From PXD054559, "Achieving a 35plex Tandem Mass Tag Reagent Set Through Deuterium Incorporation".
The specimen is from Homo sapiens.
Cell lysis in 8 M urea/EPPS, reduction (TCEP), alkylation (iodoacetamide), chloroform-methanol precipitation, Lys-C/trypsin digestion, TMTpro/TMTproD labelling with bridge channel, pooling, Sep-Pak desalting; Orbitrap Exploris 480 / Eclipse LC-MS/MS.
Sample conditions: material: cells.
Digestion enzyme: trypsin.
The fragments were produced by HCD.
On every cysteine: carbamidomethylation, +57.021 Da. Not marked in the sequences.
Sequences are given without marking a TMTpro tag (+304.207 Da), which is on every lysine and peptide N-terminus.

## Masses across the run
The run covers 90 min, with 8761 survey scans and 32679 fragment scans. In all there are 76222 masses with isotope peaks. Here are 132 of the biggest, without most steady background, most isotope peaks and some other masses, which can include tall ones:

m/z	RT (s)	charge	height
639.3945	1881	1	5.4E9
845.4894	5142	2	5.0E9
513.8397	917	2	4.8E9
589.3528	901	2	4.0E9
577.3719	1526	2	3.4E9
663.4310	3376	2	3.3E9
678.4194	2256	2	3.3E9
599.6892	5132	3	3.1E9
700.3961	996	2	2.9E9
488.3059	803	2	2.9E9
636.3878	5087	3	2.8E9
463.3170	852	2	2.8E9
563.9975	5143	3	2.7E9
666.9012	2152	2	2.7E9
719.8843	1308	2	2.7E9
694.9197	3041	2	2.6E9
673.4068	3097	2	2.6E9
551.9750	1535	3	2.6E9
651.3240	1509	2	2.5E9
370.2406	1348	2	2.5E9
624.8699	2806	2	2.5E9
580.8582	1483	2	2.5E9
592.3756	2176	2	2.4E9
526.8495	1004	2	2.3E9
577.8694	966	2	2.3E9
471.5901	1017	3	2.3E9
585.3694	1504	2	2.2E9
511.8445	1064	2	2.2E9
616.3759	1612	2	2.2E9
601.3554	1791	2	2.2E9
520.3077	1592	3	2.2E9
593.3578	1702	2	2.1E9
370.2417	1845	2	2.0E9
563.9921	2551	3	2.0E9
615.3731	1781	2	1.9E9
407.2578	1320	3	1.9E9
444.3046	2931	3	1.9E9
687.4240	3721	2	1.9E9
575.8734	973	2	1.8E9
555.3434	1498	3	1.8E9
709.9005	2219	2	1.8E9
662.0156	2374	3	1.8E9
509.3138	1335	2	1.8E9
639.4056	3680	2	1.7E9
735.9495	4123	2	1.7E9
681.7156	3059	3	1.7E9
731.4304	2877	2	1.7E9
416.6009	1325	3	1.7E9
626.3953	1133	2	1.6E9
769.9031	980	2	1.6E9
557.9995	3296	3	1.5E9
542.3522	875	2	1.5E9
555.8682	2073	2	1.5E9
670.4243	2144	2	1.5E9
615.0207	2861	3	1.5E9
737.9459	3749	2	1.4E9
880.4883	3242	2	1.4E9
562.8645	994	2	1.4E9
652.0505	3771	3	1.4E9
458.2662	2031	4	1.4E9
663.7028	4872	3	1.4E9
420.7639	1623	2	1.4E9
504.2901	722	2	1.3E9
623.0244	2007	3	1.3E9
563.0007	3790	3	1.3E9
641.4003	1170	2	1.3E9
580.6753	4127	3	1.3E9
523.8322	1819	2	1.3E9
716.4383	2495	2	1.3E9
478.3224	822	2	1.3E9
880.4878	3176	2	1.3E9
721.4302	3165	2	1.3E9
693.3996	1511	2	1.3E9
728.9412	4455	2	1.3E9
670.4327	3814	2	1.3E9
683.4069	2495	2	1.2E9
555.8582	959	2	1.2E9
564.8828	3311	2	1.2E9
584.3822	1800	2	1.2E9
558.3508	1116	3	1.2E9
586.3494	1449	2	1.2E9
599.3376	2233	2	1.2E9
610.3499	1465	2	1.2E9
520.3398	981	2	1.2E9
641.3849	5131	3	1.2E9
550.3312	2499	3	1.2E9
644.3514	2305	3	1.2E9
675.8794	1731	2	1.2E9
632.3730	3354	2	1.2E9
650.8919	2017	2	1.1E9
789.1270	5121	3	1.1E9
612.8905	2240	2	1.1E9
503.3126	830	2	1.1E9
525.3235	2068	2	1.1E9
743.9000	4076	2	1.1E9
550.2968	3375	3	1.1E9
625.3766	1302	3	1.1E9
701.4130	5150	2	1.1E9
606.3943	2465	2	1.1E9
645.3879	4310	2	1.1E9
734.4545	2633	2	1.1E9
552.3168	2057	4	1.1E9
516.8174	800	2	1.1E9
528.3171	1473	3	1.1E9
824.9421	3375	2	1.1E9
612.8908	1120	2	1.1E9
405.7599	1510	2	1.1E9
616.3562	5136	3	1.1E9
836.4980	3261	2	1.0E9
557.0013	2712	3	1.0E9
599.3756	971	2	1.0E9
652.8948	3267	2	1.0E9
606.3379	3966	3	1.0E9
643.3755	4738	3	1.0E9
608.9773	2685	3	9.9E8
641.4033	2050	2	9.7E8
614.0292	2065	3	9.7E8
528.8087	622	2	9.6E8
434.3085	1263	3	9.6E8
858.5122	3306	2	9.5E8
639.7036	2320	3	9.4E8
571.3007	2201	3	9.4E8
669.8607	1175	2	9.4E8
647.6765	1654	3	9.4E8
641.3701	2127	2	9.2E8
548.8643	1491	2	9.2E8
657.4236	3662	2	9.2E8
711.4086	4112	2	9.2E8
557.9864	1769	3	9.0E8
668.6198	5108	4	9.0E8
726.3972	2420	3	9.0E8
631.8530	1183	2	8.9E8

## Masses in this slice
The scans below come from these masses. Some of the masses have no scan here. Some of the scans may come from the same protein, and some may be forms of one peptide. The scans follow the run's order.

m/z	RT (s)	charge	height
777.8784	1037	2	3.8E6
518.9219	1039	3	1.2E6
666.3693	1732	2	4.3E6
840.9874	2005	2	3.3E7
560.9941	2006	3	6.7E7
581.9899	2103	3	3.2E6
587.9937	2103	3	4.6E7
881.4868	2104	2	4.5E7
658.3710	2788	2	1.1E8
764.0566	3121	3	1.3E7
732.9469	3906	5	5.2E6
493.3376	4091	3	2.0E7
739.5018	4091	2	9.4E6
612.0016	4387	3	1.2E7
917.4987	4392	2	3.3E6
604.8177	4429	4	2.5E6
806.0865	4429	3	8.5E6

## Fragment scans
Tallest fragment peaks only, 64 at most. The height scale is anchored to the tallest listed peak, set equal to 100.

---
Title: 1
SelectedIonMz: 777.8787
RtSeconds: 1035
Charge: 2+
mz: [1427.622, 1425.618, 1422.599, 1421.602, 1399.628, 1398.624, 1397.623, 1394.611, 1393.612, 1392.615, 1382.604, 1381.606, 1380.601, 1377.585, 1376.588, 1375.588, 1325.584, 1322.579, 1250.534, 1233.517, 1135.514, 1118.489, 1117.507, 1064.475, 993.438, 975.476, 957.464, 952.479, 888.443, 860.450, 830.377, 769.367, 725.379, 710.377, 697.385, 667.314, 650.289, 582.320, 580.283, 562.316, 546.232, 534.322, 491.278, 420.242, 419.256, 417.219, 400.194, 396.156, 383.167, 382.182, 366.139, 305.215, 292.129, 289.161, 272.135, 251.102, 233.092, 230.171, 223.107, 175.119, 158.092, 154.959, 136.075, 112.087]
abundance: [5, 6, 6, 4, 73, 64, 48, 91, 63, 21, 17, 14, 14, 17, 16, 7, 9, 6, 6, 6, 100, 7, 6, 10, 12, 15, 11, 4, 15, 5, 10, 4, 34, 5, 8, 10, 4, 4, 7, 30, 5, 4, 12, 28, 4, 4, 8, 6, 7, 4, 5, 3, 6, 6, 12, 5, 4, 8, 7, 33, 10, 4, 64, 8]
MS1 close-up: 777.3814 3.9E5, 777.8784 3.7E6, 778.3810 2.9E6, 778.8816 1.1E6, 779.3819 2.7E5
Rank 1: DAAYYSYQNR [very high, 99%]
Fragment ions: imm(R-NH3) 112.087, imm(Y) 136.075, y1-NH3 158.092, y1 175.119, YS-CO internal 223.107, YS-H2O internal 233.092, YS internal 251.102, y2-NH3 272.135, y2 289.161, YQ internal 292.129, cleaved tag 305.215, y3-NH3 400.194, y3 417.219, b1 420.242, b2 491.278, a3 534.322, b3 562.316, y4 580.283, y5-NH3 650.289, y5 667.314, a4 697.385, b4 725.379, precursor-NH3(2+) 769.367, y6 830.377, a5 860.450, b5 888.443, b6-H2O 957.464, b6 975.476, y7 993.438, y8 1064.475, y9-H2O 1117.507, y9-NH3 1118.489, y9 1135.514

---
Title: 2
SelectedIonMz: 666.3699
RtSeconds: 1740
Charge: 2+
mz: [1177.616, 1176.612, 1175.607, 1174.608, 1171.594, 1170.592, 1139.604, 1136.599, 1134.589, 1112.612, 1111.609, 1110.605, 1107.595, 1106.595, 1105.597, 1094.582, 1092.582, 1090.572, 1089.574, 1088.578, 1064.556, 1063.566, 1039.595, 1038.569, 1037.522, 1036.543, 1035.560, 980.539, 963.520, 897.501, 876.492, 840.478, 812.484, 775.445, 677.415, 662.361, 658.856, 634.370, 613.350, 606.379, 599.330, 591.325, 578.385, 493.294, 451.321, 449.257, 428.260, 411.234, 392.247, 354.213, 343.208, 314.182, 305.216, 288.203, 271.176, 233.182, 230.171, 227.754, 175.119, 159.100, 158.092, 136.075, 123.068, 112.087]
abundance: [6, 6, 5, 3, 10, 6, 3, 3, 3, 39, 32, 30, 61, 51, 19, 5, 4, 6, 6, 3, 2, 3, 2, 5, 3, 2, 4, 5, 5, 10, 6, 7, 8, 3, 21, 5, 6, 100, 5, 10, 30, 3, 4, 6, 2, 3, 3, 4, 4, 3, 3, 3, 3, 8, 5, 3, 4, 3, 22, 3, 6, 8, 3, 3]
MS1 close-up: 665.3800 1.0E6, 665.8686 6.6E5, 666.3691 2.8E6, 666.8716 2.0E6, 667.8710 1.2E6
Rank 1: STLAYGM[Oxidation]LR [very high, 99%]
Fragment ions: imm(R-NH3) 112.087, imm(Y) 136.075, y1-NH3 158.092, y1 175.119, y2-NH3 271.176, y2 288.203, cleaved tag 305.216, b1 392.247, y4-CH4SO 428.260, b2 493.294, a3 578.385, y5-CH4SO 591.325, b3 606.379, precursor-CH4SO(2+) 634.370, y6-CH4SO 662.361, b4 677.415, y7-CH4SO 775.445, a5 812.484, b5 840.478, y8-CH4SO 876.492, b6 897.501, b7-CH4SO 980.539, b8-H2O 1139.604

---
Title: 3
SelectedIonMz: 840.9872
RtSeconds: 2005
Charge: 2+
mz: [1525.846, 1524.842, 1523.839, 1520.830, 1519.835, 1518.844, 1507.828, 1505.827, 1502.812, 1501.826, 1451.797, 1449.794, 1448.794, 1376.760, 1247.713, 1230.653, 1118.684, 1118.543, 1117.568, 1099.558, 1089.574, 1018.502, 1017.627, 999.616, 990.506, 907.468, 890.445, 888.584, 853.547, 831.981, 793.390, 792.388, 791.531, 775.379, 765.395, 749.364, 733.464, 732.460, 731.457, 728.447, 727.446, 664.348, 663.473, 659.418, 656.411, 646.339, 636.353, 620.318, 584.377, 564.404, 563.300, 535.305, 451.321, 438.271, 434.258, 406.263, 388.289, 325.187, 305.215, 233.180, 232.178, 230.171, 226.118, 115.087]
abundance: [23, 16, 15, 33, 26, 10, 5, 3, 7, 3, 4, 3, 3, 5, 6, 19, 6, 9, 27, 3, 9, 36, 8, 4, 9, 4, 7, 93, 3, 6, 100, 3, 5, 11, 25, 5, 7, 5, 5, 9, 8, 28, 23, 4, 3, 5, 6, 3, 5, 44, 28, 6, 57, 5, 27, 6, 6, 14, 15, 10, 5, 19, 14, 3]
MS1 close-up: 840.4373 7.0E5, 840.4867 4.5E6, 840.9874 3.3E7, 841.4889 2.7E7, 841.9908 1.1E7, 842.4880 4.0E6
Rank 1: EETEPQVLK [very high, 99%]
Fragment ions: PQ internal 226.118, cleaved tag 305.215, PQV internal 325.187, a1 406.263, b1 434.258, PQVL internal 438.271, y1 451.321, a2 535.305, b2 563.300, y2 564.404, a3 636.353, b3-H2O 646.339, y3 663.473, b3 664.348, a4 765.395, b4-H2O 775.379, y4 791.531, b4 793.390, precursor-H2O(2+) 831.981, y5 888.584, b5 890.445, a6 990.506, y6-H2O 999.616, y6 1017.627, b6 1018.502, a7 1089.574, b7-H2O 1099.558, b7 1117.568, y7 1118.684, b8 1230.653, y8 1247.713

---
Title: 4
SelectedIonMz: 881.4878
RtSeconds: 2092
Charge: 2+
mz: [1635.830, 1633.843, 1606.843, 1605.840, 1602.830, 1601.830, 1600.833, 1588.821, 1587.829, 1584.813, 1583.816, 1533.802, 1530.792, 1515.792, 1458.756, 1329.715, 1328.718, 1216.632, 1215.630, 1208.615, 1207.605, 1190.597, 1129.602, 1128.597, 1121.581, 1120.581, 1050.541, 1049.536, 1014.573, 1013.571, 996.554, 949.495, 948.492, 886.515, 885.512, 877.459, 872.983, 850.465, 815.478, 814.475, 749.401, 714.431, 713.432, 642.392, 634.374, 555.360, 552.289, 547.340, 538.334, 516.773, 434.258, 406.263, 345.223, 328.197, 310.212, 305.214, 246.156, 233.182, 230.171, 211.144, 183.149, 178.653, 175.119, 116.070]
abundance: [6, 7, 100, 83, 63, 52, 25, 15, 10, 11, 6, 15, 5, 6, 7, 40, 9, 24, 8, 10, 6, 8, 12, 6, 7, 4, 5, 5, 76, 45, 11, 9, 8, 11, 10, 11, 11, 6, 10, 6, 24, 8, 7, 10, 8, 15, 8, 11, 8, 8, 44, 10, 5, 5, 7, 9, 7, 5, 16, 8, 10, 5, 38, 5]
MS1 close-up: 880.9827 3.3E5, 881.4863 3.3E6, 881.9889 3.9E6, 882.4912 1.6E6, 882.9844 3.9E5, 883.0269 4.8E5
Rank 1: ELSDQATASPIVAR [very high, 99%]
Fragment ions: y1 175.119, y2 246.156, cleaved tag 305.214, PIV internal 310.212, y3-NH3 328.197, y3 345.223, a1 406.263, b1 434.258, y5-NH3 538.334, b2 547.340, y5 555.360, b3 634.374, y6 642.392, y7 713.432, b4 749.401, y8 814.475, precursor-NH3(2+) 872.983, b5 877.459, y9 885.512, b6 948.492, b6 iso1 949.495, y10-NH3 996.554, y10 1013.571, b7 1049.536, b7 iso1 1050.541, b8 1120.581, y11 1128.597, b9-NH3 1190.597, b9 1207.605, y12 1215.630, y13 1328.718

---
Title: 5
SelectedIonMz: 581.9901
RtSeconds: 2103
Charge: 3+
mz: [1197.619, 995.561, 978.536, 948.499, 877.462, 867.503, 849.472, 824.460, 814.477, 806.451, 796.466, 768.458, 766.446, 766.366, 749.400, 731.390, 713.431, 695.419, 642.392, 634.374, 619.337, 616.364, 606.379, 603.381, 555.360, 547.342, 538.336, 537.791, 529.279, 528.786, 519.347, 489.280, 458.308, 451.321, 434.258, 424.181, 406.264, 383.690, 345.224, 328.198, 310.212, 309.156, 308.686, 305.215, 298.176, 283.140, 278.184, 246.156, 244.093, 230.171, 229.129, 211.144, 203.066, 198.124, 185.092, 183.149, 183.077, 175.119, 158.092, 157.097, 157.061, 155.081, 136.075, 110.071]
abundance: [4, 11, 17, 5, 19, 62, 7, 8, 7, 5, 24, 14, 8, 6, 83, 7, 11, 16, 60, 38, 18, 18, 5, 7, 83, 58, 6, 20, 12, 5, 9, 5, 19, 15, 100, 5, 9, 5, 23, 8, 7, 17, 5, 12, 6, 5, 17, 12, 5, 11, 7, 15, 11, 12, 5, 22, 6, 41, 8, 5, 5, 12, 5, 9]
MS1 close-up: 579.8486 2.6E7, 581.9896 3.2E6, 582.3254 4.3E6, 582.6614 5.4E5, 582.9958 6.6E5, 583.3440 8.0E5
Against scan 4, this peptide measures about 18.01 Da lighter. The peaks in common include scan 4's b5, b6, y1, y2, y3, y5, y6 and y7. Moved by the same mass: that scan's y8 to 796.466, y9 to 867.503, y10 to 995.561, y12 to 1197.619.
Rank 1: ELSDQAT[Dehydrated]ASPIVAR [high, 85%]
Fragment ions: AT[Dehydrated] internal 155.081, SP-CO internal 157.097, y1-NH3 158.092, y1 175.119, PI-CO internal 183.149, SP internal 185.092, SD internal 203.066, PI internal 211.144, y2-NH3 229.129, DQ internal 244.093, y2 246.156, y5(2+) 278.184, QAT[Dehydrated] internal 283.140, SPI internal 298.176, cleaved tag 305.215, PIV internal 310.212, y3-NH3 328.198, y3 345.224, a1 406.264, b1 434.258, y4 458.308, y10-H2O(2+) 489.280, a2 519.347, y5-NH3 538.336, b2 547.342, y5 555.360, a3 606.379, b3-H2O 616.364, b3 634.374, y6 642.392, y7-H2O 695.419, y7 713.431, b4-H2O 731.390, b4 749.400, y8 796.466, y9 867.503, b5 877.462, b6 948.499, y10-NH3 978.536, y10 995.561, y12 1197.619

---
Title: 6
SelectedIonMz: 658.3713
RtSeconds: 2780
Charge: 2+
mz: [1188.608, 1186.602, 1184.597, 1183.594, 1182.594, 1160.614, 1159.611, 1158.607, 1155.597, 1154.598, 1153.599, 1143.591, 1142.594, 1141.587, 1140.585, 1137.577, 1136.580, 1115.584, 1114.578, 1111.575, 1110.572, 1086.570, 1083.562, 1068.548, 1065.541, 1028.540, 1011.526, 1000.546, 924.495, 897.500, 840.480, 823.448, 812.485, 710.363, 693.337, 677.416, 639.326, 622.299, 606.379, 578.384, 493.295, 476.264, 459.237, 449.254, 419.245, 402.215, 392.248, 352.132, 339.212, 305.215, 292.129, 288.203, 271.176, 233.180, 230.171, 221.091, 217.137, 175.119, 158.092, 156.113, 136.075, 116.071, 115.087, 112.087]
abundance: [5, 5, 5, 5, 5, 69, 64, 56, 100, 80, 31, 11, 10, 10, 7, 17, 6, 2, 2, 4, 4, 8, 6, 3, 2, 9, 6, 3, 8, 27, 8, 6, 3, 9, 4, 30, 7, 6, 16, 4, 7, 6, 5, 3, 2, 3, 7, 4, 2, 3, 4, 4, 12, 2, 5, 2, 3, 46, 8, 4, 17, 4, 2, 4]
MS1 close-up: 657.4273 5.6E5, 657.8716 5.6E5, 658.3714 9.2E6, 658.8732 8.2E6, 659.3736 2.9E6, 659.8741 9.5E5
Against scan 2, the neutral mass is about 16.00 Da lighter. The peaks in common include that scan's b1, b2, b3, b4, b5, b6, y1 and y2.
Rank 1: STLAYGMLR [very high, 99%]
Fragment ions: imm(R-NH3) 112.087, imm(Y) 136.075, y1-NH3 158.092, y1 175.119, y2-NH3 271.176, y2 288.203, AYG internal 292.129, cleaved tag 305.215, YGM internal 352.132, b1 392.248, y3-NH3 402.215, y3 419.245, y4-NH3 459.237, y4 476.264, b2 493.295, a3 578.384, b3 606.379, y5-NH3 622.299, y5 639.326, b4 677.416, y6-NH3 693.337, y6 710.363, a5 812.485, y7 823.448, b5 840.480, b6 897.500, y8 924.495, a7 1000.546, b7 1028.540

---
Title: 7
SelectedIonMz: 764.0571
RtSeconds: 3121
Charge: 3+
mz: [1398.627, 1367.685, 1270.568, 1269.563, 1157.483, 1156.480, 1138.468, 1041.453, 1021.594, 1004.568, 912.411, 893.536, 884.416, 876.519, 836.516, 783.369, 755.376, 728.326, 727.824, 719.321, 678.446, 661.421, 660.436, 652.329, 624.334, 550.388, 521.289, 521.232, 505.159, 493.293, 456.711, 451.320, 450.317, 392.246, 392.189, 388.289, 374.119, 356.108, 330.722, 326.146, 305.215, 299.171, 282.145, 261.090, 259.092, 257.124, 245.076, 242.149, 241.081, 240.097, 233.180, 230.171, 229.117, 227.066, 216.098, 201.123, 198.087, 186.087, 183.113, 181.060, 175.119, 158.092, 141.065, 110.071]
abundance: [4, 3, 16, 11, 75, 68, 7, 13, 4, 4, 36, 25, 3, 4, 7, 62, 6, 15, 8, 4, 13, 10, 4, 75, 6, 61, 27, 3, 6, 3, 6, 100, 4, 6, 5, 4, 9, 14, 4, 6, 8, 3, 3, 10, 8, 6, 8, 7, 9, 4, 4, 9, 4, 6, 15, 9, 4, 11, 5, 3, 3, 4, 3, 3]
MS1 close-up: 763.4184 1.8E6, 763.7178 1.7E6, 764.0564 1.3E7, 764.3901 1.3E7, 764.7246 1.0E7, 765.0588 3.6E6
Rank 1: SEMMEEDLQGASQVK [very high, 99%]
Fragment ions: QG-CO internal 158.092, QG internal 186.087, SQ-H2O internal 198.087, DL-CO internal 201.123, SQ internal 216.098, ED-H2O internal 227.066, DL internal 229.117, EE-H2O internal 241.081, LQ internal 242.149, ED internal 245.076, QGA internal 257.124, EE internal 259.092, EM internal 261.090, LQG internal 299.171, cleaved tag 305.215, EED-H2O internal 356.108, EED internal 374.119, b1 392.246, y1 451.320, a2 493.293, MEED internal 505.159, b2 521.289, y2 550.388, a3 624.334, b3 652.329, y3-H2O 660.436, y3-NH3 661.421, y3 678.446, a4 755.376, b4 783.369, y5 836.516, a5 884.416, y6 893.536, b5 912.411, y7-NH3 1004.568, y7 1021.594, b6 1041.453, b7-H2O 1138.468, b7 1156.480, b7 iso1 1157.483, b8 1269.563, b8 iso1 1270.568

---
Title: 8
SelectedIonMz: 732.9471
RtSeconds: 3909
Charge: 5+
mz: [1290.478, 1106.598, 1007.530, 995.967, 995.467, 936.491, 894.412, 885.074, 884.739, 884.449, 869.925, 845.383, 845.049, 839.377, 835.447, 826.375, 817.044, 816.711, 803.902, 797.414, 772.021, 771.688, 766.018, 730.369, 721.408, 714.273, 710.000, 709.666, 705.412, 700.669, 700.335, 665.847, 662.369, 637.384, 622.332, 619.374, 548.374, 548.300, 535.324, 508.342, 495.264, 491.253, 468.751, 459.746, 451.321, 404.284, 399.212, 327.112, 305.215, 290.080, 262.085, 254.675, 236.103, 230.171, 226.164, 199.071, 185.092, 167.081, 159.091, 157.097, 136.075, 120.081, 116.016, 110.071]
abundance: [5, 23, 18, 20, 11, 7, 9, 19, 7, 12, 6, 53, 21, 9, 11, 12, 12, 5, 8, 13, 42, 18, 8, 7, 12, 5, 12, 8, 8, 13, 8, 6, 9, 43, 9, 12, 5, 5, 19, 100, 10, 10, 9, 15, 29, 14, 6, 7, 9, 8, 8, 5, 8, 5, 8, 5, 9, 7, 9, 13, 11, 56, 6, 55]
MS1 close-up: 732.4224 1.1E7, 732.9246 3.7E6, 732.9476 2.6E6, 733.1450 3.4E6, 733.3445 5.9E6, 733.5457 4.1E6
Rank 1: VMWNTAVHSEFMHDHADYGFPSCEGK [very high, 99%]
Fragment ions: imm(H) 110.071, imm(F) 120.081, imm(Y) 136.075, PS-CO internal 157.097, imm(W) 159.091, PS-H2O internal 167.081, PS internal 185.092, y1(2+) 226.164, y2(2+) 254.675, CE-CO internal 262.085, CE internal 290.080, cleaved tag 305.215, y4(2+) 399.212, b1 404.284, y1 451.321, y6(2+) 491.253, y2 508.342, b2 535.324, y3-H2O 619.374, b8(2+) 622.332, y3 637.384, b9(2+) 665.847, b15(3+) 709.666, b15(3+) iso1 710.000, b3 721.408, b10(2+) 730.369, b17(3+) 771.688, b17(3+) iso1 772.021, y4 797.414, b11(2+) 803.902, b4 835.447, b19(3+) 845.049, b19(3+) iso1 845.383, y5 884.449, b5 936.491, b14(2+) 995.467, b14(2+) iso1 995.967, b6 1007.530, b7 1106.598

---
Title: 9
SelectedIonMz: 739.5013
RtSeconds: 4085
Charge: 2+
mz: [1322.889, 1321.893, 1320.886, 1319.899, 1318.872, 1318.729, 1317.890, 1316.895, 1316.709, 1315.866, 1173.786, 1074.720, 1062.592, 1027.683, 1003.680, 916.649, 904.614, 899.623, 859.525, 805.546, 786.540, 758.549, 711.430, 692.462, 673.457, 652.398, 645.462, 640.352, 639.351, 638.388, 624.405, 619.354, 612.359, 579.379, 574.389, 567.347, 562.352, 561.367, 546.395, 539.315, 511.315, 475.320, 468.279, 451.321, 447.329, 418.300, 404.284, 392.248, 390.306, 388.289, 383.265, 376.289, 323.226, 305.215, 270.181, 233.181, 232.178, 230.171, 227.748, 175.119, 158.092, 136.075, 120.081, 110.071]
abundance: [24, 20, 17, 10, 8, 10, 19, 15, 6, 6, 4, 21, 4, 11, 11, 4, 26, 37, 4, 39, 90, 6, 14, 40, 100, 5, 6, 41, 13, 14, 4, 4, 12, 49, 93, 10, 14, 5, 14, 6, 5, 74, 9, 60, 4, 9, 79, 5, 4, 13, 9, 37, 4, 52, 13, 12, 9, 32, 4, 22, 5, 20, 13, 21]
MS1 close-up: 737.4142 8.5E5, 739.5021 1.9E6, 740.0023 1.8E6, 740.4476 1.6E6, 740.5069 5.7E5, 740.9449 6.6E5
Rank 1: VAVVLIQK [very high, 99%]
Fragment ions: AVV internal 270.181, cleaved tag 305.215, a1 376.289, AVVL internal 383.265, b1 404.284, a2 447.329, y1 451.321, b2 475.320, a3 546.395, y2-H2O 561.367, y2-NH3 562.352, b3 574.389, y2 579.379, a4 645.462, b4 673.457, y3 692.462, a5 758.549, b5 786.540, y4 805.546, b6 899.623, y5 904.614, y6 1003.680, b7 1027.683, y7 1074.720

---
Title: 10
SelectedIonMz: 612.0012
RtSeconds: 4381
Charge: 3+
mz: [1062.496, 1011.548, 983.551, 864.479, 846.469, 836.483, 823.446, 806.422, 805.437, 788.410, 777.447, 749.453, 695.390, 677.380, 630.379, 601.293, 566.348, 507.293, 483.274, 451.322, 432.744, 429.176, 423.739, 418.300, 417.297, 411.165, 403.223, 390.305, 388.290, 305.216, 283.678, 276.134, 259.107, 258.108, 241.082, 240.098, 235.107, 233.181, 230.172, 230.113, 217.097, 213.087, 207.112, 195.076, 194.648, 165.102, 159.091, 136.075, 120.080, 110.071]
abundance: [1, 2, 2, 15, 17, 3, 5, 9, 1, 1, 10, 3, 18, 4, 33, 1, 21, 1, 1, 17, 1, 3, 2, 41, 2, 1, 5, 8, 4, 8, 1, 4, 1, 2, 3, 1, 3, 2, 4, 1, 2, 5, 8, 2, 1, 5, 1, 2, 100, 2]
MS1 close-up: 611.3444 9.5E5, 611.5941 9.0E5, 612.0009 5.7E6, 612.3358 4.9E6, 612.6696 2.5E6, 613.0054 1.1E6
Rank 1: LPDFSFQEDK [very high, 99%]
Fragment ions: imm(F) 120.080, FS-CO internal 207.112, PD internal 213.087, FS-H2O internal 217.097, QE-CO internal 230.113, FS internal 235.107, QE-H2O internal 240.098, QE internal 258.108, FQ internal 276.134, y2(2+) 283.678, cleaved tag 305.216, a1 390.305, y4-H2O(2+) 403.223, b1 418.300, y1 451.322, y2 566.348, b3 630.379, y3-H2O 677.380, y3 695.390, a4 749.453, b4 777.447, y4-H2O 805.437, y4-NH3 806.422, y4 823.446, a5 836.483, b5-H2O 846.469, b5 864.479, a6 983.551, b6 1011.548

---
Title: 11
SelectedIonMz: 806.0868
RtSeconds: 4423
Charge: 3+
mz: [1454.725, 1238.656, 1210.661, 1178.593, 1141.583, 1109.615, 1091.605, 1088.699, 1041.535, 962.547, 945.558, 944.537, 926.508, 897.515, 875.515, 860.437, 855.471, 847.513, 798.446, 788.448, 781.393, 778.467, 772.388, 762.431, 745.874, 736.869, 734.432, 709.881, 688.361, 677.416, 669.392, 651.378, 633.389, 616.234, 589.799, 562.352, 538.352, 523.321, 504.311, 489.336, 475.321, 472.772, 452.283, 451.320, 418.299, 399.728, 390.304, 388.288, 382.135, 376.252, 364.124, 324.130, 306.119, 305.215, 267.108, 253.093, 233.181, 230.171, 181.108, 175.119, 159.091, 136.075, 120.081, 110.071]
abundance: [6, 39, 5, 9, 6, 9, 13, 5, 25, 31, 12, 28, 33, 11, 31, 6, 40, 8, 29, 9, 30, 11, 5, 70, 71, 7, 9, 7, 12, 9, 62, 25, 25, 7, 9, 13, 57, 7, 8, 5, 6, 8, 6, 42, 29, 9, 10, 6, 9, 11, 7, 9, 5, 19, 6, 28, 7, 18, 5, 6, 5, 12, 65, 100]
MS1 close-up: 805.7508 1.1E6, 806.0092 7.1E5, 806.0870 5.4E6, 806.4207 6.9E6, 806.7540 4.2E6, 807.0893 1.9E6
Rank 1: IGSAELSFEHDAWMSK [very high, 99%]
Fragment ions: imm(H) 110.071, imm(F) 120.081, imm(W) 159.091, HD internal 253.093, EH internal 267.108, cleaved tag 305.215, HDA internal 324.130, EHD-H2O internal 364.124, EHD internal 382.135, a1 390.304, b1 418.299, y1 451.320, b2 475.321, y2 538.352, b3 562.352, y7(2+) 589.799, b4 633.389, y3-H2O 651.378, y3 669.392, b10(2+) 688.361, a5 734.432, b11-H2O(2+) 736.869, b11(2+) 745.874, b5 762.431, b12-H2O(2+) 772.388, b12(2+) 781.393, y4 855.471, b6 875.515, y5 926.508, b7-H2O 944.537, b7 962.547, y6 1041.535, b8-H2O 1091.605, b8 1109.615, y7 1178.593, a9 1210.661, b9 1238.656

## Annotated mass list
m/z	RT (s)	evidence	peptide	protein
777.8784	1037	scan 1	DAAYYSYQNR	CREBBP
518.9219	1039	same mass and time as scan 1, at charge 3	DAAYYSYQNR	CREBBP
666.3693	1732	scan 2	STLAYGM[Oxidation]LR	THUMPD3
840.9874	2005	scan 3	EETEPQVLK	THUMPD3
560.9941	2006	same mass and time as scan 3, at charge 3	EETEPQVLK	THUMPD3
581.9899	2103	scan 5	ELSDQAT[Dehydrated]ASPIVAR	WDR44
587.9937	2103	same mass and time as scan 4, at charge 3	ELSDQATASPIVAR	WDR44
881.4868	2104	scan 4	ELSDQATASPIVAR	WDR44
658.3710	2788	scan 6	STLAYGMLR	THUMPD3
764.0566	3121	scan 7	SEMMEEDLQGASQVK	CREBBP
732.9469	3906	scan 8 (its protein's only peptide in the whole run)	VMWNTAVHSEFMHDHADYGFPSCEGK	GSR (rests on one peptide)
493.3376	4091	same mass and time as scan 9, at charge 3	VAVVLIQK	TRAPPC11
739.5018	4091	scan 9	VAVVLIQK	TRAPPC11
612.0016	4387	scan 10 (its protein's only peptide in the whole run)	LPDFSFQEDK	ZFYVE16 (rests on one peptide)
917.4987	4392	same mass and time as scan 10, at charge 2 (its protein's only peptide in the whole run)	LPDFSFQEDK	ZFYVE16 (rests on one peptide)
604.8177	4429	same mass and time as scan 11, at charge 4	IGSAELSFEHDAWMSK	TRAPPC11
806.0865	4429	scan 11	IGSAELSFEHDAWMSK	TRAPPC11

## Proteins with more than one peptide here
- Scans 1 and 7: 2 peptides of CREB-binding protein (CREBBP, Q92793). These scans cover residues 1019-1033 and 1224-1233 of its 2442 residues.
- Scans 2, 3 and 6: 2 peptides of tRNA (guanine(6)-N(2))-methyltransferase THUMP3 (THUMPD3, Q9BV44). These scans cover residues 218-226 and 305-313 of its 507 residues.
- Scans 9 and 11: 2 peptides of Trafficking protein particle complex subunit 11 (TRAPPC11, Q7Z392). These scans cover residues 135-142 and 306-321 of its 1133 residues.